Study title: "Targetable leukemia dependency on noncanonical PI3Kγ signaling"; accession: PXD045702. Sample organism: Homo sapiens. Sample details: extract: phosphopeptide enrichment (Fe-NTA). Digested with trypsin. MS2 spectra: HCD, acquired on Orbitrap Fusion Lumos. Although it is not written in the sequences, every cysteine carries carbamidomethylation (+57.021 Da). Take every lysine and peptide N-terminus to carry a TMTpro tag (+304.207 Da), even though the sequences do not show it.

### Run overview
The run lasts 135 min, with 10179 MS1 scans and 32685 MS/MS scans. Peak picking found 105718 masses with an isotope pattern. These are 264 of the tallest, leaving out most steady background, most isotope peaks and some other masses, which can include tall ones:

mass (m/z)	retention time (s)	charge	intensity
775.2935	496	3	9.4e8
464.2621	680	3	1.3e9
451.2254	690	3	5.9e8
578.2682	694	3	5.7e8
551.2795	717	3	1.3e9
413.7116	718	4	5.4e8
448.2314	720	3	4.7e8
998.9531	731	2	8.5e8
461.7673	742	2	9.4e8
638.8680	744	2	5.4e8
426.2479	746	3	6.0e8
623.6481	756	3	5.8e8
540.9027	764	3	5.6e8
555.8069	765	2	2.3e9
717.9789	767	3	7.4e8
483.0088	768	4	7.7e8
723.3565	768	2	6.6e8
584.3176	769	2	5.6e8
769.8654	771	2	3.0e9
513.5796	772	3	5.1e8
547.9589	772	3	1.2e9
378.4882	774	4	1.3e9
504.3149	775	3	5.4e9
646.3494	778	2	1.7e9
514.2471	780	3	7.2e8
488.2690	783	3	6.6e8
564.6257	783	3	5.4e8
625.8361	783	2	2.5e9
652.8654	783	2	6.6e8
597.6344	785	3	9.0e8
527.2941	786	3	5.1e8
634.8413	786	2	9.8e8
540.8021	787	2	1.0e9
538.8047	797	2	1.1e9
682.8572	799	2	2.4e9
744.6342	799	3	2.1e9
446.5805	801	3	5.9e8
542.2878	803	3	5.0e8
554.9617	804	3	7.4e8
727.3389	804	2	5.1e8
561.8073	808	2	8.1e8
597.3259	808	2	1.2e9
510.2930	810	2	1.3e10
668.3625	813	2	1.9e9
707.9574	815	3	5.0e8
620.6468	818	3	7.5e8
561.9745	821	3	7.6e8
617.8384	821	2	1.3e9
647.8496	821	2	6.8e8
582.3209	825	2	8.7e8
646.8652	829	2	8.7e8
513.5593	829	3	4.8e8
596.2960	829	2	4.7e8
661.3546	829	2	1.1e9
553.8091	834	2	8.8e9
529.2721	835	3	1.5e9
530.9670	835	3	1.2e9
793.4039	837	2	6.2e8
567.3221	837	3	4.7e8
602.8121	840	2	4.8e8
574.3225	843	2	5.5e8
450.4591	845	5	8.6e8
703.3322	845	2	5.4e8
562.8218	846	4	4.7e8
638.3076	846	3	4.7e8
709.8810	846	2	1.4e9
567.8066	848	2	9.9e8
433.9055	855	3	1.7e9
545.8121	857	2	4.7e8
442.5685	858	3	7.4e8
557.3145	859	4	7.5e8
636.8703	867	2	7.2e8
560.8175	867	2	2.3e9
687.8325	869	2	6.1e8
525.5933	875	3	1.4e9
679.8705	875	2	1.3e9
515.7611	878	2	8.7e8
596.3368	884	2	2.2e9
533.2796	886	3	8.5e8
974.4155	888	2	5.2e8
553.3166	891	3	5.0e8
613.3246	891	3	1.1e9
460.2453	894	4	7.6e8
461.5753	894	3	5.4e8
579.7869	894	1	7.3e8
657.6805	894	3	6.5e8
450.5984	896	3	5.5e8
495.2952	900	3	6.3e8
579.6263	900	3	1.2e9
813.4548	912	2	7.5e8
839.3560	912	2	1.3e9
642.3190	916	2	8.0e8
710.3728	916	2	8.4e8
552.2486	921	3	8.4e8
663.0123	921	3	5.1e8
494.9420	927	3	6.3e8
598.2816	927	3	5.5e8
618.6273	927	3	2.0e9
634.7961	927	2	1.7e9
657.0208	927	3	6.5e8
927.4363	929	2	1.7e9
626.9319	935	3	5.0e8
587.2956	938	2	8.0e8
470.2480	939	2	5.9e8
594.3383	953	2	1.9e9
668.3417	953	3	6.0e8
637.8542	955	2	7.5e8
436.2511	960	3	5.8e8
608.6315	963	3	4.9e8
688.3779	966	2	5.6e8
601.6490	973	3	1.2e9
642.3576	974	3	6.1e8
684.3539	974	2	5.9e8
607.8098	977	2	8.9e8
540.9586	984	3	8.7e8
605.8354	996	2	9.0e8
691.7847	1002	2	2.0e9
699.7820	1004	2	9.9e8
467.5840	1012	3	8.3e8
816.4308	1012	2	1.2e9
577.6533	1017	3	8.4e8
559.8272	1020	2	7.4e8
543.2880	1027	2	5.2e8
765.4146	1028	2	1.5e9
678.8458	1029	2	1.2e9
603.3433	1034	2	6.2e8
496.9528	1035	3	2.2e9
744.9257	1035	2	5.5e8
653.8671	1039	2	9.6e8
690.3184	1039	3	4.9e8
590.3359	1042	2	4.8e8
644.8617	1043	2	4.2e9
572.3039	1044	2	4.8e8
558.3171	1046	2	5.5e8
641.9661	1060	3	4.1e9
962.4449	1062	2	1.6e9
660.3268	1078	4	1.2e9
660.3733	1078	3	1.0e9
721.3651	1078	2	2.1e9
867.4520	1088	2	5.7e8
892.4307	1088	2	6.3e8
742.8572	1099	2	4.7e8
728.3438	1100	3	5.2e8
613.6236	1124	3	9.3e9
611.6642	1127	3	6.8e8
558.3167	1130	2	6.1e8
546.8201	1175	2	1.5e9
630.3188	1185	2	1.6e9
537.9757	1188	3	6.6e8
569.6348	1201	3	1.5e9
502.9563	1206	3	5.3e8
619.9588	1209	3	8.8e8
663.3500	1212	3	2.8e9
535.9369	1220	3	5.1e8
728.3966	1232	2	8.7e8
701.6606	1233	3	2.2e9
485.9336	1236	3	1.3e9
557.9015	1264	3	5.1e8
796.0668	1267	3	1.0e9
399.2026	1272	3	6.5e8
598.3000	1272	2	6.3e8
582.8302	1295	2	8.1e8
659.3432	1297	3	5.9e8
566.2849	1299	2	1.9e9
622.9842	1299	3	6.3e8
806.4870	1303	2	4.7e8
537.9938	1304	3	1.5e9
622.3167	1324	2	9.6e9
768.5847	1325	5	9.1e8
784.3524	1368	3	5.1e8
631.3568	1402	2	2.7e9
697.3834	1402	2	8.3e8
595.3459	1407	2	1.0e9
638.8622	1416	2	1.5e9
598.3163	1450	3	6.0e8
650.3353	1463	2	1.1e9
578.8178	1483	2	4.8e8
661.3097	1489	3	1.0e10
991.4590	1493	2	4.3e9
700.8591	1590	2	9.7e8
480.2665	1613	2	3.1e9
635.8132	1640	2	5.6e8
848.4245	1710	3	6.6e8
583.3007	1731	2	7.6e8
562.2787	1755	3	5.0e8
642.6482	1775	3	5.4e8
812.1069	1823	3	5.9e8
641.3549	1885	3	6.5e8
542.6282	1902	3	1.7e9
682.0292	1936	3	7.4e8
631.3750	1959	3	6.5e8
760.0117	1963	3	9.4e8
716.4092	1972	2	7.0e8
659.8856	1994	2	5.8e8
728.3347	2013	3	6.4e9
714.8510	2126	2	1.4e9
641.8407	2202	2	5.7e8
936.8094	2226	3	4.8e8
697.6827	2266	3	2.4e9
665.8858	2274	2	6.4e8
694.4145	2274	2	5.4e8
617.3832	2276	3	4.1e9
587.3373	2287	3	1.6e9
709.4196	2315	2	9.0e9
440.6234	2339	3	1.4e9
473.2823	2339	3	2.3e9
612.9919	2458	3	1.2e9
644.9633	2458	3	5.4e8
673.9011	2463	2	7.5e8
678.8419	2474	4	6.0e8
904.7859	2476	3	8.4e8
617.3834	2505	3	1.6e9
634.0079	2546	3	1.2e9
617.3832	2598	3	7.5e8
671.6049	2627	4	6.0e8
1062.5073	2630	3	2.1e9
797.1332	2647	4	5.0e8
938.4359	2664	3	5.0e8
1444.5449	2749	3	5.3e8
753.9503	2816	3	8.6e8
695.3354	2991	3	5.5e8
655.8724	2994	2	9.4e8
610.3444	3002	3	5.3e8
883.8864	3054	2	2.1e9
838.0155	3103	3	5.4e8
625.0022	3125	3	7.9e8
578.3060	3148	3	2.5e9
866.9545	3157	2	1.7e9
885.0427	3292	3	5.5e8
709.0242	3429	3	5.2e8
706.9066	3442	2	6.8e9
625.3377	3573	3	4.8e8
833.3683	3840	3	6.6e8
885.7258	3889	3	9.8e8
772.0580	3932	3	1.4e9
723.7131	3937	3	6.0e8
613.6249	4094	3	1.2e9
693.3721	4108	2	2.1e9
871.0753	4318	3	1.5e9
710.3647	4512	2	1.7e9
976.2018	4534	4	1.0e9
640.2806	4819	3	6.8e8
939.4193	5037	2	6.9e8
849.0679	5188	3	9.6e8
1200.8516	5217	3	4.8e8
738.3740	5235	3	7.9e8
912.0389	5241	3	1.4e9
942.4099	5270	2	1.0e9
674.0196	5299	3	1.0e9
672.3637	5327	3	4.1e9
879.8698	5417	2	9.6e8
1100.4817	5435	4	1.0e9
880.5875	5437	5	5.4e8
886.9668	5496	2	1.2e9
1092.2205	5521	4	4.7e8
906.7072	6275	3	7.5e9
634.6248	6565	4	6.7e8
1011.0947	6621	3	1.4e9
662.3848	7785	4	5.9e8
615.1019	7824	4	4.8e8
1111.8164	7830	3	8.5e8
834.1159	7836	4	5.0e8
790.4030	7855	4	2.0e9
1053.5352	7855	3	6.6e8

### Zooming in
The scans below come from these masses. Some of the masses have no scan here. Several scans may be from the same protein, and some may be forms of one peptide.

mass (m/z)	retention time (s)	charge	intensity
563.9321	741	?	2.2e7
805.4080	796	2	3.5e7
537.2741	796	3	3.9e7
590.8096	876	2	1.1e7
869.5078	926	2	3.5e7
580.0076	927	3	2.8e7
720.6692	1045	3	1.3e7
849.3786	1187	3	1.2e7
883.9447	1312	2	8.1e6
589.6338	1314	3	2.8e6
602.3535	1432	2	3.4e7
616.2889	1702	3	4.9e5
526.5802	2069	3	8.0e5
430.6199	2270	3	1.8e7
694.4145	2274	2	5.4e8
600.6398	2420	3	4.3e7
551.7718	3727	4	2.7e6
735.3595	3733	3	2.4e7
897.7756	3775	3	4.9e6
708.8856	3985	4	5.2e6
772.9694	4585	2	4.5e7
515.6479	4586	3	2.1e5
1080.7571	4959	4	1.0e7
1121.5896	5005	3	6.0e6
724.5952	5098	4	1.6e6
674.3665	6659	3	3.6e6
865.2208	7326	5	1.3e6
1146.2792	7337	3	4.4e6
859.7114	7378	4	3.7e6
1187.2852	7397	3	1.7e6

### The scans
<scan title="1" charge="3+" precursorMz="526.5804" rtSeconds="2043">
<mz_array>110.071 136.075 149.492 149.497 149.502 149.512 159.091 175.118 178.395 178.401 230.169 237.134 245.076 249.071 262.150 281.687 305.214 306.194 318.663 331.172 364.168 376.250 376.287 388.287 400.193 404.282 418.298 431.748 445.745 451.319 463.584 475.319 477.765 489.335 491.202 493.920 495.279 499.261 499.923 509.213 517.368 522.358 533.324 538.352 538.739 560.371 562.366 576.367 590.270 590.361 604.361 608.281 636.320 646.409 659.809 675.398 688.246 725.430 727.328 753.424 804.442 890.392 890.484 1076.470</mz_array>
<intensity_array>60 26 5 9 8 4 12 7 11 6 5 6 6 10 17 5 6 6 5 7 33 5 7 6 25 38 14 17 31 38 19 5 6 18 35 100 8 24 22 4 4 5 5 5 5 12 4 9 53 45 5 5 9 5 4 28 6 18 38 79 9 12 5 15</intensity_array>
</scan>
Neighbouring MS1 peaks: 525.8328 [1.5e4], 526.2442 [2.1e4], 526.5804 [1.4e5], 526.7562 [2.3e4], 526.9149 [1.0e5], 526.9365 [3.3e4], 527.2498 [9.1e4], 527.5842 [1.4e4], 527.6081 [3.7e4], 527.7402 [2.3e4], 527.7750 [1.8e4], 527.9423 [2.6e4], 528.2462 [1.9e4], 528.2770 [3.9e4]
Assignments: [(175.118, "y1"), (262.150, "y2"), (688.246, "y5"), (404.282, "b1"), (590.361, "b2"), (753.424, "b3"), (890.484, "b4"), (445.745, "b4++"), (495.279, "b5++"), (331.172, "y3-H3PO4"), (491.202, "y4-H3PO4"), (590.270, "y5-H3PO4"), (727.328, "y6-H3PO4"), (364.168, "y6-H3PO4++"), (890.392, "y7-H3PO4"), (1076.470, "y8-H3PO4"), (538.739, "y8-H3PO4++"), (376.287, "a1"), (562.366, "a2"), (725.430, "a3"), (493.920, "precursor-H3PO4+++"), (237.134, "internal HV"), (110.071, "immonium H"), (136.075, "immonium Y"), (159.091, "immonium W"), (305.214, "intact tag")]
Assignment: VWYHVCS[Phospho]SR
Match probability: 95%
Protein: ATP-dependent RNA helicase DDX1 (DDX1, Q92499)

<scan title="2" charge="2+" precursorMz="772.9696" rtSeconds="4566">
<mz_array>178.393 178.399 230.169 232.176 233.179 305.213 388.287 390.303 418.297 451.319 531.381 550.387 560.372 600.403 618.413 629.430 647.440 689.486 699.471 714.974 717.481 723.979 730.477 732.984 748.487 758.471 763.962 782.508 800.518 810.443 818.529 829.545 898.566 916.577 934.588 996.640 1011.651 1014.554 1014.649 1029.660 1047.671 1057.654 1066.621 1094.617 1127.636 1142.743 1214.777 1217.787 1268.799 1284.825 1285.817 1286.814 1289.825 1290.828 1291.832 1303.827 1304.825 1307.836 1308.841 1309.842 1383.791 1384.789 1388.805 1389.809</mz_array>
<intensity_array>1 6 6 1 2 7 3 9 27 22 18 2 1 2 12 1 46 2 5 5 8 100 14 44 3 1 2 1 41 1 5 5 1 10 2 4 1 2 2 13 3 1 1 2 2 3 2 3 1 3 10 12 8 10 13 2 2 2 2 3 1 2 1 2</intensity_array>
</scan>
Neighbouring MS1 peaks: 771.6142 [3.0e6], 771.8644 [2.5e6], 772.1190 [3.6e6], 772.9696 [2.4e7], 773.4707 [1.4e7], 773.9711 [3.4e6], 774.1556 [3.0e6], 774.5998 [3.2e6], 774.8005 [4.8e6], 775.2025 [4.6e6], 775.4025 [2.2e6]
Assignments: [(451.319, "y1"), (550.387, "y2"), (647.440, "y3"), (1014.554, "y6"), (1127.636, "y7"), (418.297, "b1"), (531.381, "b2"), (618.413, "b3"), (717.481, "b4"), (1094.617, "b7"), (629.430, "y3-H2O"), (730.477, "y4-H3PO4"), (810.443, "y4-H2O"), (829.545, "y5-H3PO4"), (916.577, "y6-H3PO4"), (1029.660, "y7-H3PO4"), (600.403, "b3-H2O"), (699.471, "b4-H2O"), (800.518, "b5-H3PO4"), (996.640, "b7-H3PO4"), (390.303, "a1"), (689.486, "a4"), (1066.621, "a7"), (723.979, "precursor-H3PO4++"), (763.962, "precursor-H2O++"), (305.213, "intact tag")]
Assignment: IISVT[Phospho]PVK
Match probability: 99%
Protein: Sister chromatid cohesion protein PDS5 homolog A (PDS5A, Q29RF7)

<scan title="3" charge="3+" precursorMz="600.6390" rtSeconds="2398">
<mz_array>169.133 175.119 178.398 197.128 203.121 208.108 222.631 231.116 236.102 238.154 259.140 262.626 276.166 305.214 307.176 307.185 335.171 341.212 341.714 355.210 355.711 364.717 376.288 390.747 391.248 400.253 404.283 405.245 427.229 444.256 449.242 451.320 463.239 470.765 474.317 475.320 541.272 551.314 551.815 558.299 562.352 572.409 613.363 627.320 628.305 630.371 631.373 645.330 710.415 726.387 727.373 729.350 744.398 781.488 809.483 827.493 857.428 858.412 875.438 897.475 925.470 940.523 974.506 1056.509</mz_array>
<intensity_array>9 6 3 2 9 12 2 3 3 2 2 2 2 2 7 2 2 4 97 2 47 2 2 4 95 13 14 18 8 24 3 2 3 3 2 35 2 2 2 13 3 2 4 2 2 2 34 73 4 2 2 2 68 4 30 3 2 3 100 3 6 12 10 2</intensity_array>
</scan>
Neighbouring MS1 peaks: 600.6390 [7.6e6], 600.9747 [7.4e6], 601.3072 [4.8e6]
Assignments: [(175.119, "y1"), (276.166, "y2"), (444.256, "y4"), (222.631, "y4++"), (558.299, "y5"), (645.330, "y6"), (744.398, "y7"), (875.438, "y8"), (974.506, "y9"), (404.283, "b1"), (475.320, "b2"), (562.352, "b3"), (729.350, "b4"), (925.470, "b6"), (1056.509, "b7"), (259.140, "y2-NH3"), (427.229, "y4-NH3"), (541.272, "y5-NH3"), (627.320, "y6-H2O"), (628.305, "y6-NH3"), (726.387, "y7-H2O"), (727.373, "y7-NH3"), (857.428, "y8-H2O"), (858.412, "y8-NH3"), (631.373, "b4-H3PO4"), (827.493, "b6-H3PO4"), (376.288, "a1"), (897.475, "a6"), (169.133, "internal PV-CO"), (197.128, "internal PV"), (203.121, "internal VM-CO"), (231.116, "internal VM"), (305.214, "intact tag")]
Assignment: VASS[Phospho]PVMVSNPATR
Match probability: 98%
Protein: Host cell factor 1 (HCFC1, P51610)

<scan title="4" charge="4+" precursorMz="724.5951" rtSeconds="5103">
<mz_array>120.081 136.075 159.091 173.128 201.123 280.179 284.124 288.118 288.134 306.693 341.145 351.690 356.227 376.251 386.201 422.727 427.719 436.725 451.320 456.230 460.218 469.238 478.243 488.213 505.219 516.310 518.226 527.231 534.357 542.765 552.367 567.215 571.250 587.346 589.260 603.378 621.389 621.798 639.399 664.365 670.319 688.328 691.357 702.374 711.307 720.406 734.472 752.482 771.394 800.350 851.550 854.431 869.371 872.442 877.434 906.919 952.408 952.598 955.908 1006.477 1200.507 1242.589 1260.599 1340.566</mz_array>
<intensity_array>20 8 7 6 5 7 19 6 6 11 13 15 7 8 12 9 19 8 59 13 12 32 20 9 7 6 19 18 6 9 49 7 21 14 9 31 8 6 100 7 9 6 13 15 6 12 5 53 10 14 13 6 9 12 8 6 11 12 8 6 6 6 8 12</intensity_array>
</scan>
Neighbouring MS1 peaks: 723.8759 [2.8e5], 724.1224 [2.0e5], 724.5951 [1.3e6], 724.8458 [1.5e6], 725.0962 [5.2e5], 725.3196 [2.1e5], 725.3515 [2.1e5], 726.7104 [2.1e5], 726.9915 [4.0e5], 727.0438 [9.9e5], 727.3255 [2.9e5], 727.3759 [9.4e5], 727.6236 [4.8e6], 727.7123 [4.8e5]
Assignments: [(451.320, "y1"), (552.367, "y2"), (639.399, "y3"), (752.482, "y4"), (851.550, "y5"), (952.598, "y6"), (720.406, "y11++"), (376.251, "b1"), (800.350, "b5"), (534.357, "y2-H2O"), (621.389, "y3-H2O"), (734.472, "y4-H2O"), (516.310, "b3-H3PO4"), (587.346, "b4-H3PO4"), (702.374, "b5-H3PO4"), (869.371, "b6-H3PO4"), (1200.507, "b9-H3PO4"), (173.128, "internal TV-CO"), (201.123, "internal TV"), (284.124, "internal PAD"), (288.118, "internal TEG"), (341.145, "internal PADG"), (488.213, "internal PADGF"), (589.260, "internal PADGFT"), (120.081, "immonium F")]
Assignment: AAS[Phospho]ADS[Phospho]TTEGTPADGFTVLSTK
Match probability: 60%
Also possible: AAS[Phospho]ADSTT[Phospho]EGTPADGFTVLSTK [10%]; AAS[Phospho]ADST[Phospho]TEGTPADGFTVLSTK [10%]; AAS[Phospho]ADSTTEGT[Phospho]PADGFTVLSTK [10%]
Protein: Core histone macro-H2A.1 (MACROH2A1, O75367)

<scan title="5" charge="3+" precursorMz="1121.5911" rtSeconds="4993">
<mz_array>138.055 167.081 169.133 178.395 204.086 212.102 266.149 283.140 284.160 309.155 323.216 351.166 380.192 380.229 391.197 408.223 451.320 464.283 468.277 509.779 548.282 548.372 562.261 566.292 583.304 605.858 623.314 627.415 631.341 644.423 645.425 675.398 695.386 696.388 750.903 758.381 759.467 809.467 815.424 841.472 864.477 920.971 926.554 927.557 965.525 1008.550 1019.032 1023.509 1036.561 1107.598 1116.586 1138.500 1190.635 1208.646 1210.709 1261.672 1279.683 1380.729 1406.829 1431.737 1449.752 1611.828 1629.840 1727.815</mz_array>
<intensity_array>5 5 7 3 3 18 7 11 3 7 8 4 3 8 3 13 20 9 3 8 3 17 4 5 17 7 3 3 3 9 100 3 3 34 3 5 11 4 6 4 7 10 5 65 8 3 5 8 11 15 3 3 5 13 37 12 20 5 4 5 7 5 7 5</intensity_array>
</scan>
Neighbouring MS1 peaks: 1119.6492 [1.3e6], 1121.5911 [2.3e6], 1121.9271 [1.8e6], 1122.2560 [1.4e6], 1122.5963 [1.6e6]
Assignments: [(451.320, "y1"), (548.372, "y2"), (645.425, "y3"), (323.216, "y3++"), (759.467, "y4"), (927.557, "y6"), (464.283, "y6++"), (1210.709, "y9"), (605.858, "y9++"), (1406.829, "y11"), (809.467, "y13++"), (468.277, "b1"), (583.304, "b2"), (696.388, "b3"), (864.477, "b5"), (965.525, "b6"), (1036.561, "b7"), (1107.598, "b8"), (1208.646, "b9"), (1279.683, "b10"), (1380.729, "b11"), (627.415, "y3-H2O"), (1190.635, "b9-H2O"), (1261.672, "b10-H2O"), (1449.752, "b12-H3PO4"), (1727.815, "b14-H2O"), (212.102, "internal PN"), (266.149, "internal VPS-H2O"), (283.140, "internal PAN"), (284.160, "internal VPS"), (309.155, "internal PNP"), (380.192, "internal PANP"), (408.223, "internal PNPV"), (566.292, "internal PSVPAN")]
Assignment: YDIPATAATATS[Phospho]PTPNPVPSVPANPPK
Match probability: 90%
Also possible: YDIPATAATATSPT[Phospho]PNPVPSVPANPPK [10%]
Protein: Host cell factor 1 (HCFC1, P51610)

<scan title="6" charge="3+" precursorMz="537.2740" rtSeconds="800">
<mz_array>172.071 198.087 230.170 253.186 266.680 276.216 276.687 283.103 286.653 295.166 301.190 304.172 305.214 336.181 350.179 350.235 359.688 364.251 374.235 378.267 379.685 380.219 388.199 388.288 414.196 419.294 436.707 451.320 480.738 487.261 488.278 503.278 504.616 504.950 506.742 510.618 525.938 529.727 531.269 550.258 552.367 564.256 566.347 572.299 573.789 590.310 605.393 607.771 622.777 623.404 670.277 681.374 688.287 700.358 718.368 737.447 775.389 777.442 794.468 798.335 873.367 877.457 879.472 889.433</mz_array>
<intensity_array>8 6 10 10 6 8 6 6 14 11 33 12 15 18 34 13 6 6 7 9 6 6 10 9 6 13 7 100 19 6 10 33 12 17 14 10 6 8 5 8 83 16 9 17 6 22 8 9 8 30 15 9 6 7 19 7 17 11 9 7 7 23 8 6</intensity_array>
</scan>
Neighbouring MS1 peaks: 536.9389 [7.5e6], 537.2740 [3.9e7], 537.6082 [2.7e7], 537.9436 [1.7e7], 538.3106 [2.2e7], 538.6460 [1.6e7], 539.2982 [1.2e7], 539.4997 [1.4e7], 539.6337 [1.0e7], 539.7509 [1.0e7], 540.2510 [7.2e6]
Assignments: [(451.320, "y1"), (552.367, "y2"), (276.687, "y2++"), (623.404, "y3"), (737.447, "y4"), (794.468, "y5"), (688.287, "b3"), (873.367, "b5"), (605.393, "y3-H2O"), (777.442, "y5-NH3"), (503.278, "b2-H3PO4"), (590.310, "b3-H3PO4"), (670.277, "b3-H2O"), (718.368, "b4-H3PO4"), (798.335, "b4-H2O"), (775.389, "b5-H3PO4"), (889.433, "b6-H3PO4"), (504.616, "precursor-H3PO4+++"), (531.269, "precursor-H2O+++"), (172.071, "internal GN"), (305.214, "intact tag"), (504.950, "precursor-H3PO4+++ isotope")]
Assignment: S[Phospho]ESQGNATK
Match probability: 99%
Protein: Sister chromatid cohesion protein PDS5 homolog A (PDS5A, Q29RF7)

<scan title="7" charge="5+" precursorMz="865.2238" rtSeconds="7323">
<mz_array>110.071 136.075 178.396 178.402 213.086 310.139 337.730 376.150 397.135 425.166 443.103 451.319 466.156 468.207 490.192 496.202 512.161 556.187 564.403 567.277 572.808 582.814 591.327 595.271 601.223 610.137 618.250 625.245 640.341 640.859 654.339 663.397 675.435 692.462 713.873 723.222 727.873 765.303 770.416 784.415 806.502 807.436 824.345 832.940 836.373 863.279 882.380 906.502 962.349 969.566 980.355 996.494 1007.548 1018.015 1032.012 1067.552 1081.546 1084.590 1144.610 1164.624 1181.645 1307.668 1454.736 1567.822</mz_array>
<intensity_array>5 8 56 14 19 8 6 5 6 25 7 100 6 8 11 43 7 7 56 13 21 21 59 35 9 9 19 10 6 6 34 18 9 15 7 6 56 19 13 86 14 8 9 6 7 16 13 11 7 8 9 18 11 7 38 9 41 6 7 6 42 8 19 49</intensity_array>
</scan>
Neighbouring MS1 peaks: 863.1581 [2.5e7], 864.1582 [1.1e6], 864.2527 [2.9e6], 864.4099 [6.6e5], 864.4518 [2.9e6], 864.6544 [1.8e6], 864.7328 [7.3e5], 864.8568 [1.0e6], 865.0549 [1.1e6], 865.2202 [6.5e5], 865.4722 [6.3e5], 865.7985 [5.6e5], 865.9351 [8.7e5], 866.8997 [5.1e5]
Assignments: [(451.319, "y1"), (564.403, "y2"), (692.462, "y3"), (806.502, "y4"), (969.566, "y5"), (1084.590, "y6"), (1181.645, "y7"), (591.327, "y7++"), (640.859, "y8++"), (807.436, "b5"), (906.502, "b6"), (1007.548, "b7"), (1144.610, "b8"), (572.808, "b8++"), (1307.668, "b9"), (654.339, "b9++"), (1454.736, "b10"), (727.873, "b10++"), (1567.822, "b11"), (784.415, "b11++"), (832.940, "b12++"), (996.494, "b15++"), (1032.012, "b16++"), (1081.546, "b17++"), (675.435, "y3-NH3"), (1164.624, "y7-NH3"), (582.814, "y7-NH3++"), (213.086, "internal PD"), (310.139, "internal PPD"), (376.150, "internal PDY"), (425.166, "internal PPDD"), (490.192, "internal PDYN"), (496.202, "internal PPDDA"), (595.271, "internal PPDDAV"), (610.137, "internal PS[Phospho]DDD"), (618.250, "internal PDYNQ"), (723.222, "internal PS[Phospho]DDDL"), (110.071, "immonium H"), (136.075, "immonium Y")]
Assignment: GTNVMVTHYFLPPDDAVPS[Phospho]DDDLGTVPDYNQLK
Match probability: 75%
Also possible: GTNVMVTHYFLPPDDAVPSDDDLGT[Phospho]VPDYNQLK [20%]
Protein: Host cell factor 1 (HCFC1, P51610)

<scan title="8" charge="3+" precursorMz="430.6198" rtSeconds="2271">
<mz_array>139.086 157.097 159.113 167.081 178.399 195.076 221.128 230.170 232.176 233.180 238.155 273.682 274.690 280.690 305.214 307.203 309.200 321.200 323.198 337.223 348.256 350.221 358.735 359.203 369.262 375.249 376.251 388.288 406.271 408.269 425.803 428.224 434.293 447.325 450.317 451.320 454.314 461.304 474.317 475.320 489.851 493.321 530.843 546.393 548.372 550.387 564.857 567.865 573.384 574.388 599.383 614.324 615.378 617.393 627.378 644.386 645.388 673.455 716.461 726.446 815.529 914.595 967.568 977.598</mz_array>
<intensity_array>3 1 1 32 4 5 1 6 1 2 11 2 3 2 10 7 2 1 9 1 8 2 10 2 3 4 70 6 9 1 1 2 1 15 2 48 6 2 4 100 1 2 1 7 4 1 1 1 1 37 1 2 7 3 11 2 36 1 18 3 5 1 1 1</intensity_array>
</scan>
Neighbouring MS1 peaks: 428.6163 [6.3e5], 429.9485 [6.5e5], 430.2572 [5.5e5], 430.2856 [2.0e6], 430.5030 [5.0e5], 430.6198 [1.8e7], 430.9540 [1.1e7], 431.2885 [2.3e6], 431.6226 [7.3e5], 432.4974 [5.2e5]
Assignments: [(451.320, "y1"), (548.372, "y2"), (274.690, "y2++"), (617.393, "y3"), (309.200, "y3++"), (716.461, "y4"), (358.735, "y4++"), (815.529, "y5"), (408.269, "y5++"), (914.595, "y6"), (376.251, "b1"), (475.320, "b2"), (574.388, "b3"), (673.455, "b4"), (434.293, "y1-NH3"), (599.383, "y3-H2O"), (350.221, "y4-NH3++"), (348.256, "a1"), (447.325, "a2"), (546.393, "a3"), (139.086, "internal S[Dehydrated]P-CO"), (167.081, "internal S[Dehydrated]P"), (305.214, "intact tag")]
Assignment: AVVVS[Dehydrated]PK
Match probability: 90%
Protein: Cyclin-K (CCNK, O75909) (or a close relative)

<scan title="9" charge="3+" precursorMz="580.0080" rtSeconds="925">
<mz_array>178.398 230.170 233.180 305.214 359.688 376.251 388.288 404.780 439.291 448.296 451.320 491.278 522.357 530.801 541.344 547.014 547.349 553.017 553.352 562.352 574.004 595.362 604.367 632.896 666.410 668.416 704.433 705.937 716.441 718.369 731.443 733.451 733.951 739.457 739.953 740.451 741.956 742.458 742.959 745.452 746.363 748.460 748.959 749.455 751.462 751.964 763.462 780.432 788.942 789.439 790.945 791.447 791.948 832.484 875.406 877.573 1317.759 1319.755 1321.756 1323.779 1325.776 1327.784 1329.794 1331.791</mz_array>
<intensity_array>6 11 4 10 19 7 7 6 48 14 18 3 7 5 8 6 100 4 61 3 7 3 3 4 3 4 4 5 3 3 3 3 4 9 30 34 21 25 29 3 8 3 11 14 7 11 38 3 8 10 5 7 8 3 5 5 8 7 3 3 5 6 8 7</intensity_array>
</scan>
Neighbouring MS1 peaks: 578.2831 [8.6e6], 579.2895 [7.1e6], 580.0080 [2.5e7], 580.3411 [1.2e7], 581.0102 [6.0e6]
Assignments: [(451.320, "y1"), (666.410, "y3"), (763.462, "y4"), (376.251, "b1"), (404.780, "b2++"), (562.352, "y2-NH3"), (745.452, "y4-H2O"), (832.484, "y5-H3PO4"), (632.896, "y6-H3PO4++"), (877.573, "b3-H3PO4"), (439.291, "b3-H3PO4++"), (595.362, "b6-H3PO4++"), (547.349, "precursor-H3PO4+++"), (574.004, "precursor-H2O+++"), (305.214, "intact tag")]
Assignment: AKS[Phospho]PSQK
Match probability: 99%
Protein: Core histone macro-H2A.1 (MACROH2A1, O75367)

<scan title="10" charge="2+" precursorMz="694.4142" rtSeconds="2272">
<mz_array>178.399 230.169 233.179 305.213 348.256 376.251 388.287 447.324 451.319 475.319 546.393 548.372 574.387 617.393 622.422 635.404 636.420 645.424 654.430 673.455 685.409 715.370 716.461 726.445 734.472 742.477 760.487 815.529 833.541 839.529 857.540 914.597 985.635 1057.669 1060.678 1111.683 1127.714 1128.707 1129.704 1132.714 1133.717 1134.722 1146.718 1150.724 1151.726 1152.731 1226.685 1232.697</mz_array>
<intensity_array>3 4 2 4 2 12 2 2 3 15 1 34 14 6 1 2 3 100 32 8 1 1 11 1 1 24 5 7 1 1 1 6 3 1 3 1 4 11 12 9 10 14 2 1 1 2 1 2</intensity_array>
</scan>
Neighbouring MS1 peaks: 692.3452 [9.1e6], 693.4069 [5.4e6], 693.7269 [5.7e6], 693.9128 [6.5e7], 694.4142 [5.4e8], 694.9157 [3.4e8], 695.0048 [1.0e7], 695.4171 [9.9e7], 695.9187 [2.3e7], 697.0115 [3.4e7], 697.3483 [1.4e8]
Compared with scan 8, the neutral mass is about 97.98 Da heavier. Shared peaks include that scan's b1, b2, b3, b4, y1 and y2. Moved by the same mass: that scan's y3 to 715.370.
Assignments: [(451.319, "y1"), (548.372, "y2"), (715.370, "y3"), (376.251, "b1"), (475.319, "b2"), (574.387, "b3"), (673.455, "b4"), (617.393, "y3-H3PO4"), (716.461, "y4-H3PO4"), (815.529, "y5-H3PO4"), (914.597, "y6-H3PO4"), (742.477, "b5-H3PO4"), (839.529, "b6-H3PO4"), (348.256, "a1"), (447.324, "a2"), (546.393, "a3"), (645.424, "precursor-H3PO4++"), (685.409, "precursor-H2O++"), (305.213, "intact tag")]
Assignment: AVVVS[Phospho]PK
Match probability: 99%
Protein: Cyclin-K (CCNK, O75909) (or a close relative)

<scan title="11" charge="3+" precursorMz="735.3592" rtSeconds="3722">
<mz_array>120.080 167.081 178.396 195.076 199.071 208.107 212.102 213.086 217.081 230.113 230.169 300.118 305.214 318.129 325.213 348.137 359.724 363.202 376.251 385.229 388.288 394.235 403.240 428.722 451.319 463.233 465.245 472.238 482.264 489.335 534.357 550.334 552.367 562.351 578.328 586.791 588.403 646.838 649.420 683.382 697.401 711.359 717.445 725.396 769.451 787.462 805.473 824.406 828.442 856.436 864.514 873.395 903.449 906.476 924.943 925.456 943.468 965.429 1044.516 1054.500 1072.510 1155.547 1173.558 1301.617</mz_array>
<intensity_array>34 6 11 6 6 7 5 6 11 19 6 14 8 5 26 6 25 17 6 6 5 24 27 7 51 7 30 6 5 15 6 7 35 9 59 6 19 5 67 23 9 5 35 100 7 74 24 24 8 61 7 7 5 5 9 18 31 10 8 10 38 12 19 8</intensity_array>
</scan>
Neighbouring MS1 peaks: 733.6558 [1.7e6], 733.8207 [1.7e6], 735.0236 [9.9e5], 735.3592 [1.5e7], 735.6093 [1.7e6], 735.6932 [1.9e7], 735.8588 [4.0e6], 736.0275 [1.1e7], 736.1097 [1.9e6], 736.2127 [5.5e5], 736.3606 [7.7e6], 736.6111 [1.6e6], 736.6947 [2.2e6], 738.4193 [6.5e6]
Assignments: [(451.319, "y1"), (552.367, "y2"), (649.420, "y3"), (325.213, "y3++"), (903.449, "y5"), (465.245, "b1"), (578.328, "b2"), (725.396, "b3"), (856.436, "b4"), (943.468, "b5"), (1072.510, "b6"), (1173.558, "b7"), (1301.617, "b8"), (534.357, "y2-H2O"), (359.724, "y4-H3PO4++"), (805.473, "y5-H3PO4"), (403.240, "y5-H3PO4++"), (925.456, "b5-H2O"), (1054.500, "b6-H2O"), (1155.547, "b7-H2O"), (550.334, "a2"), (697.401, "a3"), (828.442, "a4"), (1044.516, "a6"), (199.071, "internal SE-H2O"), (212.102, "internal TQ-H2O"), (217.081, "internal SE"), (230.113, "internal TQ"), (300.118, "internal SET-H2O"), (318.129, "internal SET"), (120.080, "immonium F"), (305.214, "intact tag")]
Assignment: CIFMSETQSS[Phospho]PTK
Match probability: 98%
Protein: E3 SUMO-protein ligase PIAS2 (PIAS2, O75928)

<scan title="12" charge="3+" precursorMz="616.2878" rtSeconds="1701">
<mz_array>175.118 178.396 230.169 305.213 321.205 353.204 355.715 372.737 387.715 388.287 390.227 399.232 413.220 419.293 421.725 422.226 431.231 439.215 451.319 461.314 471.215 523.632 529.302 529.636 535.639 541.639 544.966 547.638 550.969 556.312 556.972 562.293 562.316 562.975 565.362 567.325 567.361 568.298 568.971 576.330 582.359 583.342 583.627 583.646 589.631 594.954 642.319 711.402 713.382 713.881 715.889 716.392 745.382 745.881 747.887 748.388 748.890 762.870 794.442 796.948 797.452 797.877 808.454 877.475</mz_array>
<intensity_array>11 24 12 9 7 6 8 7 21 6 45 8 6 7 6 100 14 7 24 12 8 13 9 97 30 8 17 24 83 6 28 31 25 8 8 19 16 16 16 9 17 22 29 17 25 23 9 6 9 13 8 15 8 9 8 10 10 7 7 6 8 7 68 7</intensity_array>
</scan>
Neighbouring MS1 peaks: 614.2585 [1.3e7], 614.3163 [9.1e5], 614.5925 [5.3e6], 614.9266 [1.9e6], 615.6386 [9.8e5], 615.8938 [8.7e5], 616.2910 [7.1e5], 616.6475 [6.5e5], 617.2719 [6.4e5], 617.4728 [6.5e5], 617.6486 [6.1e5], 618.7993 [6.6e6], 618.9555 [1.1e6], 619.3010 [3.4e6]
Assignments: [(451.319, "y1"), (582.359, "y2"), (711.402, "y3"), (808.454, "y4"), (461.314, "b1"), (353.204, "b3++"), (877.475, "y5-H3PO4"), (387.715, "b4-H3PO4++"), (471.215, "b5-H3PO4++"), (583.627, "precursor-H3PO4+++"), (594.954, "precursor-CH4SO+++"), (305.213, "intact tag")]
Assignment: RPM[Oxidation]S[Phospho]S[Phospho]PEMK
Match probability: 99%
Protein: Host cell factor 1 (HCFC1, P51610)

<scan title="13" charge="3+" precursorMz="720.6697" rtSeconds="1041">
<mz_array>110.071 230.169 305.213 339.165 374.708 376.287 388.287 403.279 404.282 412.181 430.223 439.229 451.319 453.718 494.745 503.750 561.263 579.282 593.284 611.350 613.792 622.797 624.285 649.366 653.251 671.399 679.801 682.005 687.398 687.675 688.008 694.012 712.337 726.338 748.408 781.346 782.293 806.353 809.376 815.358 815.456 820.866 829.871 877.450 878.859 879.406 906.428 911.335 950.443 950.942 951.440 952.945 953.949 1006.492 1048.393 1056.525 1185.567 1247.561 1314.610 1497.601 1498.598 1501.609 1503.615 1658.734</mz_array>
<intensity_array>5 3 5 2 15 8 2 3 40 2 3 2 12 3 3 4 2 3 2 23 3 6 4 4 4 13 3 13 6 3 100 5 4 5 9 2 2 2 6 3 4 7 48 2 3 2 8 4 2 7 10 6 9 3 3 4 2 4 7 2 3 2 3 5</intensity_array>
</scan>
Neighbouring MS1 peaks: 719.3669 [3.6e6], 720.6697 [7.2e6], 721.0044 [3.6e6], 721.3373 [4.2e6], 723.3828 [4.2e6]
Assignments: [(451.319, "y1"), (611.350, "y2"), (748.408, "y3"), (374.708, "y3++"), (877.450, "y4"), (439.229, "y4++"), (1006.492, "y5"), (503.750, "y5++"), (561.263, "y6++"), (878.859, "y12++"), (404.282, "b1"), (687.398, "b4"), (815.456, "b5"), (430.223, "y4-H2O++"), (494.745, "y5-H2O++"), (1247.561, "y8-H3PO4"), (624.285, "y8-H3PO4++"), (781.346, "y11-H3PO4++"), (1658.734, "y12-H3PO4"), (829.871, "y12-H3PO4++"), (1056.525, "b8-H3PO4"), (1185.567, "b9-H3PO4"), (1314.610, "b10-H3PO4"), (726.338, "b11-H3PO4++"), (806.353, "b12-H3PO4++"), (376.287, "a1"), (688.008, "precursor-H3PO4+++"), (412.181, "internal PGEQ"), (110.071, "immonium H"), (305.213, "intact tag")]
Assignment: VPGEQGS[Phospho]DEEHCK
Match probability: 99%
Protein: Protein timeless homolog (TIMELESS, Q9UNS1)

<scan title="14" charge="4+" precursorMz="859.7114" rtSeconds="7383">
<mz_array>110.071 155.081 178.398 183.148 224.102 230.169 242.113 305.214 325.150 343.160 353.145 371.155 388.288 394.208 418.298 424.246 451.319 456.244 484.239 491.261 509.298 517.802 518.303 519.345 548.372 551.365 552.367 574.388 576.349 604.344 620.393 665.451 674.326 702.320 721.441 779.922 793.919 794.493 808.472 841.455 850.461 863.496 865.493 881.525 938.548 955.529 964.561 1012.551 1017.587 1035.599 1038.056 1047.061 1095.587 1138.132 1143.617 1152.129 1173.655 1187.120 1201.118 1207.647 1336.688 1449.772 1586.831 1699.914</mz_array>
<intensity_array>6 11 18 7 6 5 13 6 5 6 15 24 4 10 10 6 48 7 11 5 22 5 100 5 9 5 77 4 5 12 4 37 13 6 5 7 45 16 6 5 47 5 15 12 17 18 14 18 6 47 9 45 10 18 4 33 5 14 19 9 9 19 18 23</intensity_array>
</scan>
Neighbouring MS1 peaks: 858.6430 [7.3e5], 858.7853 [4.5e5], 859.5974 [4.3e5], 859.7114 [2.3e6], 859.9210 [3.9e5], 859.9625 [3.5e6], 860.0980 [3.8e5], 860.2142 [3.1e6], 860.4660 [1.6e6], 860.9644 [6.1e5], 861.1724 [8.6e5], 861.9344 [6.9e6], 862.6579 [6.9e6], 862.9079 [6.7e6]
Assignments: [(451.319, "y1"), (552.367, "y2"), (665.451, "y3"), (794.493, "y4"), (881.525, "y5"), (938.548, "y6"), (1035.599, "y7"), (518.303, "y7++"), (418.298, "b1"), (519.345, "b2"), (620.393, "b3"), (721.441, "b4"), (808.472, "b5"), (865.493, "b6"), (964.561, "b7"), (1207.647, "b9"), (1336.688, "b10"), (1449.772, "b11"), (1586.831, "b12"), (793.919, "b12++"), (1699.914, "b13"), (850.461, "b13++"), (955.529, "b15++"), (1012.551, "b16++"), (1201.118, "b19++"), (1017.587, "y7-H2O"), (509.298, "y7-H2O++"), (841.455, "b13-H2O++"), (1047.061, "b17-H3PO4++"), (1095.587, "b18-H3PO4++"), (1152.129, "b19-H3PO4++"), (155.081, "internal PG"), (224.102, "internal PGS-H2O"), (242.113, "internal PGS"), (343.160, "internal VQD"), (371.155, "internal PGSE"), (484.239, "internal PGSEL"), (702.320, "internal PLNS[Phospho]PL"), (110.071, "immonium H"), (305.214, "intact tag")]
Assignment: LTTTSGVQDELHLPLNS[Phospho]PLPGSELTK
Match probability: 99%
Protein: Integrator complex subunit 6 (INTS6, Q9UL03)

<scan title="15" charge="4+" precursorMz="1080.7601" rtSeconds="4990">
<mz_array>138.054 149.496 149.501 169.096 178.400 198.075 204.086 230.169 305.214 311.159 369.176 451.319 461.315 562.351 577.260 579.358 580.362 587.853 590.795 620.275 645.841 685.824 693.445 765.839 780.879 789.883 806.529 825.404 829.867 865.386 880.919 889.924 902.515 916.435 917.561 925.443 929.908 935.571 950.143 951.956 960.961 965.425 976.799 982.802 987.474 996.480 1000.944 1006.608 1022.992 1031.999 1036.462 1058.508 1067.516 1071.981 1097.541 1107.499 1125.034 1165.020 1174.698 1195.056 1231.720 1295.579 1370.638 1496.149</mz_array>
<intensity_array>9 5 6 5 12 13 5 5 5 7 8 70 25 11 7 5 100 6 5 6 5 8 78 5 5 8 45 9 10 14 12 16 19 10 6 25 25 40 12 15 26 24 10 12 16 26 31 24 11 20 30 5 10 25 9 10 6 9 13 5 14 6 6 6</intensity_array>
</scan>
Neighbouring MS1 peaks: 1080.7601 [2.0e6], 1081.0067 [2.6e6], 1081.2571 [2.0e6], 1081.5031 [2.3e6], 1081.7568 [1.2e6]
Assignments: [(451.319, "y1"), (580.362, "y2"), (693.445, "y3"), (806.529, "y4"), (935.571, "y5"), (1006.608, "y6"), (1174.698, "y8"), (587.853, "y8++"), (1231.720, "y9"), (996.480, "y17++"), (1125.034, "y20++"), (461.315, "b1"), (1097.541, "b6"), (1370.638, "b9"), (685.824, "b9++"), (765.839, "b10++"), (829.867, "b11++"), (865.386, "b12++"), (929.908, "b13++"), (965.425, "b14++"), (1000.944, "b15++"), (1036.462, "b16++"), (1071.981, "b17++"), (1107.499, "b18++"), (1165.020, "b19++"), (562.351, "y2-H2O"), (917.561, "y5-H2O"), (902.515, "b5-H3PO4"), (590.795, "b7-H2O++"), (780.879, "b11-H3PO4++"), (880.919, "b13-H3PO4++"), (916.435, "b14-H3PO4++"), (951.956, "b15-H3PO4++"), (987.474, "b16-H3PO4++"), (1022.992, "b17-H3PO4++"), (1058.508, "b18-H3PO4++"), (1195.056, "b21-H3PO4++"), (1496.149, "b27-H3PO4++"), (169.096, "internal PA"), (369.176, "internal PAAE"), (305.214, "intact tag")]
Assignment: RPQFS[Phospho]PTGDCQAEAAAAAN[Deamidated]GTGGEEDDGPAAELLEK
Match probability: 60%
Also possible: RPQFS[Phospho]PTGDCQAEAAAAANGTGGEEDDGPAAELLEK isolated at M+1 [25%]
Protein: HEAT repeat-containing protein 3 (HEATR3, Q7Z4Q2)

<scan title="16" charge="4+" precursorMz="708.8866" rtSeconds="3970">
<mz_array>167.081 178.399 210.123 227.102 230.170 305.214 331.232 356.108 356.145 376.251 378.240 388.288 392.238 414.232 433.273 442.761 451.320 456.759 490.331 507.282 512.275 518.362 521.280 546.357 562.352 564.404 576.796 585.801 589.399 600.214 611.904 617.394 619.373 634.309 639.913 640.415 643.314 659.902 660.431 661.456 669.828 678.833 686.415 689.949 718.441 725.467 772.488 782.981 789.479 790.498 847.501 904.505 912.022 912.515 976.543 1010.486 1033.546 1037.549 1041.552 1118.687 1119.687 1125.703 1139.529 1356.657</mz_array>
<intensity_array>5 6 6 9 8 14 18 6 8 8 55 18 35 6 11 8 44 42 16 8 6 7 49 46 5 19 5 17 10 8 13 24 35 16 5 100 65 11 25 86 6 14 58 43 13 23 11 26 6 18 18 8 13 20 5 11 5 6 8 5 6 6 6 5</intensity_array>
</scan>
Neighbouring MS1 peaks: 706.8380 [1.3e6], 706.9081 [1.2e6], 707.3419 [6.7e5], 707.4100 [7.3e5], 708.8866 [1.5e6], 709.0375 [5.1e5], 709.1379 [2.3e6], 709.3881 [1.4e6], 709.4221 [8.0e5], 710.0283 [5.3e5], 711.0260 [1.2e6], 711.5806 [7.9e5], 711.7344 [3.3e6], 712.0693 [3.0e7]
Assignments: [(451.320, "y1"), (564.404, "y2"), (661.456, "y3"), (331.232, "y3++"), (790.498, "y4"), (611.904, "y5++"), (640.415, "y6++"), (689.949, "y7++"), (725.467, "y8++"), (782.981, "y9++"), (847.501, "y10++"), (912.022, "y11++"), (976.543, "y12++"), (376.251, "b1"), (433.273, "b2"), (546.357, "b3"), (617.394, "b4"), (1010.486, "b7"), (1139.529, "b8"), (772.488, "y4-H2O"), (686.415, "b5-H3PO4"), (912.515, "b7-H3PO4"), (1041.552, "b8-H3PO4"), (1356.657, "b11-H3PO4"), (1037.549, "b15-H3PO4++"), (518.362, "a3"), (589.399, "a4"), (227.102, "internal PE"), (356.145, "internal PEE"), (490.331, "internal GK"), (562.352, "internal KE"), (600.214, "internal PEEED"), (619.373, "internal GKE"), (660.431, "internal AVGK"), (718.441, "internal VGKE"), (305.214, "intact tag")]
Assignment: AGLAS[Phospho]PEEEDAVGKEPLK
Match probability: 99%
Protein: Protein timeless homolog (TIMELESS, Q9UNS1)

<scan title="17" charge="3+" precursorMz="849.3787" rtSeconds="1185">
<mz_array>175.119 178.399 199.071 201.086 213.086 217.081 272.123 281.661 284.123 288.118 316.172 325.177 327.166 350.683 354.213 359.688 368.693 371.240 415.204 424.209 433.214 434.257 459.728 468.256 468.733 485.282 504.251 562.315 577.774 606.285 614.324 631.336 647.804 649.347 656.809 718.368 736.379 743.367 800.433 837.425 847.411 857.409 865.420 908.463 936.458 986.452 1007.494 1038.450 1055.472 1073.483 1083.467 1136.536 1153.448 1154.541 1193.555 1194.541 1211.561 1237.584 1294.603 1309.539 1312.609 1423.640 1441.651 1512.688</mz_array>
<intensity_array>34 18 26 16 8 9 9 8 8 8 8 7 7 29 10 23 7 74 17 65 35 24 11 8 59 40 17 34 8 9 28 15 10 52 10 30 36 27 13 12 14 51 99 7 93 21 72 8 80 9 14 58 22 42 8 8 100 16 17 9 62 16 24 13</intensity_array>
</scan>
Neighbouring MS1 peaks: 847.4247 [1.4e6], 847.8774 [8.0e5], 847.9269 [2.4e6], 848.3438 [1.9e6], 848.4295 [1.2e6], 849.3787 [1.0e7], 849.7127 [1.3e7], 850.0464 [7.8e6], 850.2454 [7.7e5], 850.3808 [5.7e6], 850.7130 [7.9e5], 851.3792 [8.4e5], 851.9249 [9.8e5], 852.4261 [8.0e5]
Assignments: [(175.119, "y1"), (371.240, "y3"), (485.282, "y4"), (614.324, "y5"), (743.367, "y6"), (857.409, "y7"), (986.452, "y8"), (1153.448, "y9"), (1309.539, "y11"), (434.257, "b1"), (562.315, "b2"), (649.347, "b3"), (736.379, "b4"), (865.420, "b5"), (936.458, "b6"), (1007.494, "b7"), (1136.536, "b8"), (1237.584, "b9"), (1294.603, "b10"), (354.213, "y3-NH3"), (468.256, "y4-NH3"), (1055.472, "y9-H3PO4"), (1154.541, "y10-H3PO4"), (577.774, "y10-H3PO4++"), (1211.561, "y11-H3PO4"), (606.285, "y11-H3PO4++"), (1312.609, "y12-H3PO4"), (656.809, "y12-H3PO4++"), (1441.651, "y13-H3PO4"), (1512.688, "y14-H3PO4"), (631.336, "b3-H2O"), (718.368, "b4-H2O"), (847.411, "b5-H2O"), (837.425, "a5"), (908.463, "a6"), (199.071, "internal SE-H2O"), (201.086, "internal EA"), (217.081, "internal SE"), (272.123, "internal EAA"), (288.118, "internal SEA")]
Assignment: EQSSEAAETGVS[Phospho]ENEENPVR
Match probability: 99%
Protein: Sister chromatid cohesion protein PDS5 homolog A (PDS5A, Q29RF7)

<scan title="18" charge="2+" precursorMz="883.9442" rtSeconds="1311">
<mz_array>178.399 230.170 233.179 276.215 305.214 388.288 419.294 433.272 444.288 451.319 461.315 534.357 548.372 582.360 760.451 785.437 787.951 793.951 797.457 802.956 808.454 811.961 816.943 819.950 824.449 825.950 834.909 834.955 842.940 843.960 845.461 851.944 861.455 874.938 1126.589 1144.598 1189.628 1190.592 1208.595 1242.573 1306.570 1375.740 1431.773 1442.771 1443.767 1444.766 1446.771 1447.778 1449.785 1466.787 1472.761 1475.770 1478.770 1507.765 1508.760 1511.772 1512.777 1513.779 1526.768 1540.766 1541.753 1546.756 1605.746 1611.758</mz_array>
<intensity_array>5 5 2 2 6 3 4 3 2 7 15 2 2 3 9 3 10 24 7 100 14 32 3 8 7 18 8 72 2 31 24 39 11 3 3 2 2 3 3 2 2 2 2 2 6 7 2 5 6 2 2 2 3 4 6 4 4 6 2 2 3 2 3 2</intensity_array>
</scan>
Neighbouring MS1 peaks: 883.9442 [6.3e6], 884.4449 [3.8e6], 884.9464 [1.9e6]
Against scan 12, this peptide measures about 79.97 Da lighter. Shared peaks include scan 12's b1, y1, y2 and y4.
Assignments: [(451.319, "y1"), (582.360, "y2"), (808.454, "y4"), (1306.570, "y8"), (461.315, "b1"), (1208.595, "y8-H3PO4"), (1242.573, "y8-CH4SO"), (861.455, "b5-H3PO4"), (834.955, "precursor-H3PO4++"), (851.944, "precursor-CH4SO++"), (874.938, "precursor-H2O++"), (305.214, "intact tag")]
Assignment: RPM[Oxidation]SS[Phospho]PEMK
Match probability: 90%
Also possible: RPMSS[Phospho]PEM[Oxidation]K [5%]
Protein: Host cell factor 1 (HCFC1, P51610)

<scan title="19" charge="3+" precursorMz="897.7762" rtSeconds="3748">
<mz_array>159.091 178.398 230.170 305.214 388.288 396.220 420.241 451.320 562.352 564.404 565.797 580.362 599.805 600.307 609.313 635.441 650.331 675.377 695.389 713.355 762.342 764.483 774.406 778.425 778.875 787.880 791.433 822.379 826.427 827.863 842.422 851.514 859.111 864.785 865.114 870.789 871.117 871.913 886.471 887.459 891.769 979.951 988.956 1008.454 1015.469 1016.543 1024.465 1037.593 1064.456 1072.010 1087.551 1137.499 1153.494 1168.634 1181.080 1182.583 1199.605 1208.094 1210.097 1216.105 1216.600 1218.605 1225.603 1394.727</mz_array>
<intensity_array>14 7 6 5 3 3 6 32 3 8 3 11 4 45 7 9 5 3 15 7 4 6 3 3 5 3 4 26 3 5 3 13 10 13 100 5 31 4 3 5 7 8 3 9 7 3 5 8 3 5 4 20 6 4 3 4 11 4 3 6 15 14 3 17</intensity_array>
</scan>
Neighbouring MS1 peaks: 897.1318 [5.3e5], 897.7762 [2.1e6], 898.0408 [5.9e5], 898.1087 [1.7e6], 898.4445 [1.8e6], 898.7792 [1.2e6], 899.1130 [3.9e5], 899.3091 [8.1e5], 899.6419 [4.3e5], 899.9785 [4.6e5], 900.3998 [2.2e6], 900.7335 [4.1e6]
Assignments: [(451.320, "y1"), (564.404, "y2"), (635.441, "y3"), (764.483, "y4"), (851.514, "y5"), (1037.593, "y6"), (1168.634, "y7"), (1394.727, "y9"), (420.241, "b1"), (791.433, "b4"), (396.220, "b4++"), (1016.543, "b7"), (565.797, "b8++"), (762.342, "b11++"), (827.863, "b12++"), (1064.456, "b16++"), (1087.551, "y17-H3PO4++"), (774.406, "b4-NH3"), (1199.605, "b9-H3PO4"), (600.307, "b9-H3PO4++"), (713.355, "b11-H3PO4++"), (778.875, "b12-H3PO4++"), (871.913, "b13-H3PO4++"), (979.951, "b15-H3PO4++"), (1015.469, "b16-H3PO4++"), (1072.010, "b17-H3PO4++"), (865.114, "precursor-H3PO4+++"), (891.769, "precursor-H2O+++"), (159.091, "immonium W"), (305.214, "intact tag")]
Assignment: DNTRPGANS[Phospho]PEMWSEAIK
Match probability: 99%
Protein: ATP-dependent RNA helicase DDX1 (DDX1, Q92499)

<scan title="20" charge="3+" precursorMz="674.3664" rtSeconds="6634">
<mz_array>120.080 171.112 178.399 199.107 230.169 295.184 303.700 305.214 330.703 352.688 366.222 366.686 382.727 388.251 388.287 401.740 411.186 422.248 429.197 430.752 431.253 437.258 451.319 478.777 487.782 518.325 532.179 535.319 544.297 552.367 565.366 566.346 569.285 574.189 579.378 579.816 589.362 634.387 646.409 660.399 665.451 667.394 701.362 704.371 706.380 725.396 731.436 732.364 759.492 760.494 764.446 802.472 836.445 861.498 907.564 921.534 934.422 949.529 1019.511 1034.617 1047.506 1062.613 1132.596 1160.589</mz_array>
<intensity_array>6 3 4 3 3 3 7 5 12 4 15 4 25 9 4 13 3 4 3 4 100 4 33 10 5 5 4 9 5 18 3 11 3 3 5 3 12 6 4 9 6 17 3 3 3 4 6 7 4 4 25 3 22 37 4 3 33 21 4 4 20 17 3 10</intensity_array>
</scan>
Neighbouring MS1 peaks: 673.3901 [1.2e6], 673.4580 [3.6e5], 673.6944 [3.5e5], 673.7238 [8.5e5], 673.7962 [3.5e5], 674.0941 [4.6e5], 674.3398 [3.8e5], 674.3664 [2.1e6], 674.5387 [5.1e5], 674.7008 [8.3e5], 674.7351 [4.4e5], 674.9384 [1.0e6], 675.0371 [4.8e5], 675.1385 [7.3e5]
Assignments: [(451.319, "y1"), (566.346, "y2"), (667.394, "y3"), (764.446, "y4"), (382.727, "y4++"), (861.498, "y5"), (431.253, "y5++"), (732.364, "b3"), (934.422, "b5"), (1047.506, "b6"), (1160.589, "b7"), (422.248, "y5-H2O++"), (535.319, "b2-H3PO4"), (634.387, "b3-H3PO4"), (836.445, "b5-H3PO4"), (949.529, "b6-H3PO4"), (1062.613, "b7-H3PO4"), (704.371, "a3"), (1019.511, "a6"), (1132.596, "a7"), (171.112, "internal PT-CO"), (199.107, "internal PT"), (411.186, "internal PPTD"), (120.080, "immonium F"), (305.214, "intact tag")]
Assignment: T[Phospho]FVSDLLPPTDK
Match probability: 99%
Protein: HEAT repeat-containing protein 3 (HEATR3, Q7Z4Q2)

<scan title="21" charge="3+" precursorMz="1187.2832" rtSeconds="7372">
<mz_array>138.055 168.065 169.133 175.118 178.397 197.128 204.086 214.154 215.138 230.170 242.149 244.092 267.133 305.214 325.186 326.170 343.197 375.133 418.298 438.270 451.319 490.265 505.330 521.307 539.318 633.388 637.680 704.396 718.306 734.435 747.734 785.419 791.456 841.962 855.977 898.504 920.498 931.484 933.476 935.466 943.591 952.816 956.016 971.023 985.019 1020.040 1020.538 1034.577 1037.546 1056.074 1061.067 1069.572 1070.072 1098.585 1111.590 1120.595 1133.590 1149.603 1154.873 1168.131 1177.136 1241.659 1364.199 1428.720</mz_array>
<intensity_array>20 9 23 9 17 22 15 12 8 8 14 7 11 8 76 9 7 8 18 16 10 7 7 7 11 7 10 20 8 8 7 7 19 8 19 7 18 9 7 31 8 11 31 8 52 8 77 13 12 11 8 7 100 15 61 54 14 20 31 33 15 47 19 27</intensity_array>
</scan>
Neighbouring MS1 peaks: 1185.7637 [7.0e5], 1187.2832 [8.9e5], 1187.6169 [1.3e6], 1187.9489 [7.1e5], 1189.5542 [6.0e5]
Assignments: [(267.133, "y2"), (704.396, "y6"), (418.298, "b1"), (505.330, "b2"), (633.388, "b3"), (734.435, "b4"), (1034.577, "b7"), (1149.603, "b8"), (791.456, "b9++"), (855.977, "b10++"), (920.498, "b11++"), (985.019, "b12++"), (1020.538, "b13++"), (1070.072, "b14++"), (1120.595, "b15++"), (1177.136, "b16++"), (1241.659, "b17++"), (1364.199, "b19++"), (1428.720, "b20++"), (490.265, "y4-H2O"), (1061.067, "b14-H2O++"), (1111.590, "b15-H2O++"), (1168.131, "b16-H2O++"), (169.133, "internal PV-CO"), (197.128, "internal PV"), (214.154, "internal QL-CO"), (215.138, "internal TI"), (242.149, "internal QL"), (244.092, "internal NE"), (325.186, "internal PVQ"), (326.170, "internal EPV"), (343.197, "internal QLT"), (375.133, "internal EMN"), (438.270, "internal PVQL"), (539.318, "internal PVQLT"), (305.214, "intact tag")]
Assignment: LSQTSNVDKEEEAVTIEMNEPVQLTF
Match probability: 99%
Protein: Proliferating cell nuclear antigen (PCNA, P12004)

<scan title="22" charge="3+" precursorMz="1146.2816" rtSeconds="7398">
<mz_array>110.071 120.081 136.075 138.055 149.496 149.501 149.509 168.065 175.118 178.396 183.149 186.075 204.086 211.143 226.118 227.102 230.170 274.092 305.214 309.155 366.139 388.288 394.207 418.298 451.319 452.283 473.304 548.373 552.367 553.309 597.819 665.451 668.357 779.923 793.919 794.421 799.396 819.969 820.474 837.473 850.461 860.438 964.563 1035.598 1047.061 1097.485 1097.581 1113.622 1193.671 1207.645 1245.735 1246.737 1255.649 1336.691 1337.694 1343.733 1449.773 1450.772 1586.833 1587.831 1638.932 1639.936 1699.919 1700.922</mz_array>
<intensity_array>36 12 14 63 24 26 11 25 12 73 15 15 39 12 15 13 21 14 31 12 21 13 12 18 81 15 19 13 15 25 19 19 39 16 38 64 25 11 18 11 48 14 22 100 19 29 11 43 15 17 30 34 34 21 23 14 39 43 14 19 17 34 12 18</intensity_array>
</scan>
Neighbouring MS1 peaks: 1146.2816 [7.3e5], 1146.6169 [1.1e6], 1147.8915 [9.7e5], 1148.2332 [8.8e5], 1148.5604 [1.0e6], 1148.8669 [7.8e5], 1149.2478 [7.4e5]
Assignments: [(451.319, "y1"), (552.367, "y2"), (665.451, "y3"), (1035.598, "y7"), (1245.735, "y9"), (418.298, "b1"), (964.563, "b7"), (1207.645, "b9"), (1336.691, "b10"), (1449.773, "b11"), (1586.833, "b12"), (793.919, "b12++"), (1699.919, "b13"), (850.461, "b13++"), (1638.932, "y13-H3PO4"), (819.969, "y13-H3PO4++"), (1047.061, "b17-H3PO4++"), (110.071, "immonium H"), (305.214, "intact tag"), (794.421, "b12++ isotope"), (820.474, "y13-H3PO4++ isotope"), (1246.737, "y9 isotope"), (1337.694, "b10 isotope"), (1450.772, "b11 isotope"), (1587.831, "b12 isotope"), (1639.936, "y13-H3PO4 isotope"), (1700.922, "b13 isotope")]
Assignment: LTTTSGVQDELHLPLNS[Phospho]PLPGSELTK isolated at M+1
Match probability: 90%
Protein: Integrator complex subunit 6 (INTS6, Q9UL03)

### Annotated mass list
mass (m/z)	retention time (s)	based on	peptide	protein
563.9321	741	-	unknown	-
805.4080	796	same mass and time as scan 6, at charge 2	S[Phospho]ESQGNATK	PDS5A
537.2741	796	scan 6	S[Phospho]ESQGNATK	PDS5A
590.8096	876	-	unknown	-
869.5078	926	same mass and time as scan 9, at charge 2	AKS[Phospho]PSQK	MACROH2A1
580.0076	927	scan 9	AKS[Phospho]PSQK	MACROH2A1
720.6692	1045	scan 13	VPGEQGS[Phospho]DEEHCK	TIMELESS
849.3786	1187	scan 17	EQSSEAAETGVS[Phospho]ENEENPVR	PDS5A
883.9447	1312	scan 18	RPM[Oxidation]SS[Phospho]PEMK (site uncertain)	HCFC1
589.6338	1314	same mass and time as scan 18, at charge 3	RPM[Oxidation]SS[Phospho]PEMK (site uncertain)	HCFC1
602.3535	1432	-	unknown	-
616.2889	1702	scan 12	RPM[Oxidation]S[Phospho]S[Phospho]PEMK	HCFC1
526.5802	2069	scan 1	VWYHVCS[Phospho]SR	DDX1
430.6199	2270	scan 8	AVVVS[Dehydrated]PK	CCNK (or a close relative)
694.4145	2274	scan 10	AVVVS[Phospho]PK	CCNK (or a close relative)
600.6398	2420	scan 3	VASS[Phospho]PVMVSNPATR	HCFC1
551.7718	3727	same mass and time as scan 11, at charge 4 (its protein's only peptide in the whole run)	CIFMSETQSS[Phospho]PTK	PIAS2 (rests on one peptide)
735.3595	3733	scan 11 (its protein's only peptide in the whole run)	CIFMSETQSS[Phospho]PTK	PIAS2 (rests on one peptide)
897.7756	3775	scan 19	DNTRPGANS[Phospho]PEMWSEAIK	DDX1
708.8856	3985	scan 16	AGLAS[Phospho]PEEEDAVGKEPLK	TIMELESS
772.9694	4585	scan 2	IISVT[Phospho]PVK	PDS5A
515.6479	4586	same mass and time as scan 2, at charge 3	IISVT[Phospho]PVK	PDS5A
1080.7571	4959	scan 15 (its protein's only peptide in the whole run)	RPQFS[Phospho]PTGDCQAEAAAAAN[Deamidated]GTGGEEDDGPAAELLEK (uncertain)	HEATR3 (rests on one peptide)
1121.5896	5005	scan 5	YDIPATAATATS[Phospho]PTPNPVPSVPANPPK (site uncertain)	HCFC1
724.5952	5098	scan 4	AAS[Phospho]ADS[Phospho]TTEGTPADGFTVLSTK (site uncertain)	MACROH2A1
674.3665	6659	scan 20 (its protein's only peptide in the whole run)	T[Phospho]FVSDLLPPTDK	HEATR3 (rests on one peptide)
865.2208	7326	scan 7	GTNVMVTHYFLPPDDAVPS[Phospho]DDDLGTVPDYNQLK (site uncertain)	HCFC1
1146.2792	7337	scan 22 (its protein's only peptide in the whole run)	LTTTSGVQDELHLPLNS[Phospho]PLPGSELTK isolated at M+1	INTS6 (rests on one peptide)
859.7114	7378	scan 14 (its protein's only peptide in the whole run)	LTTTSGVQDELHLPLNS[Phospho]PLPGSELTK	INTS6 (rests on one peptide)
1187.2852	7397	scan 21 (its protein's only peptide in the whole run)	LSQTSNVDKEEEAVTIEMNEPVQLTF	PCNA (rests on one peptide)

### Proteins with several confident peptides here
- Scans 1 and 19: 2 peptides of ATP-dependent RNA helicase DDX1 (DDX1, Q92499). These scans cover residues 473-490 and 626-634 of its 740 residues.
- Scans 2, 6 and 17: 3 peptides of Sister chromatid cohesion protein PDS5 homolog A (PDS5A, Q29RF7). These scans cover residues 1184-1211 and 1276-1284 of its 1337 residues.
- Scans 3, 5, 7, 12 and 18: 4 peptides of Host cell factor 1 (HCFC1, P51610). These scans cover residues 400-426, 595-608, 1820-1852 and 2016-2024 of its 2035 residues.
- Scans 4 and 9: 2 peptides of Core histone macro-H2A.1 (MACROH2A1, O75367). These scans cover residues 136-142 and 168-189 of its 369 residues.
- Scans 13 and 16: 2 peptides of Protein timeless homolog (TIMELESS, Q9UNS1). These scans cover residues 1115-1127 and 1145-1162 of its 1208 residues.
- Scans 15 and 20: 2 peptides of HEAT repeat-containing protein 3 (HEATR3, Q7Z4Q2). These scans cover residues 11-46 and 340-351 of its 680 residues.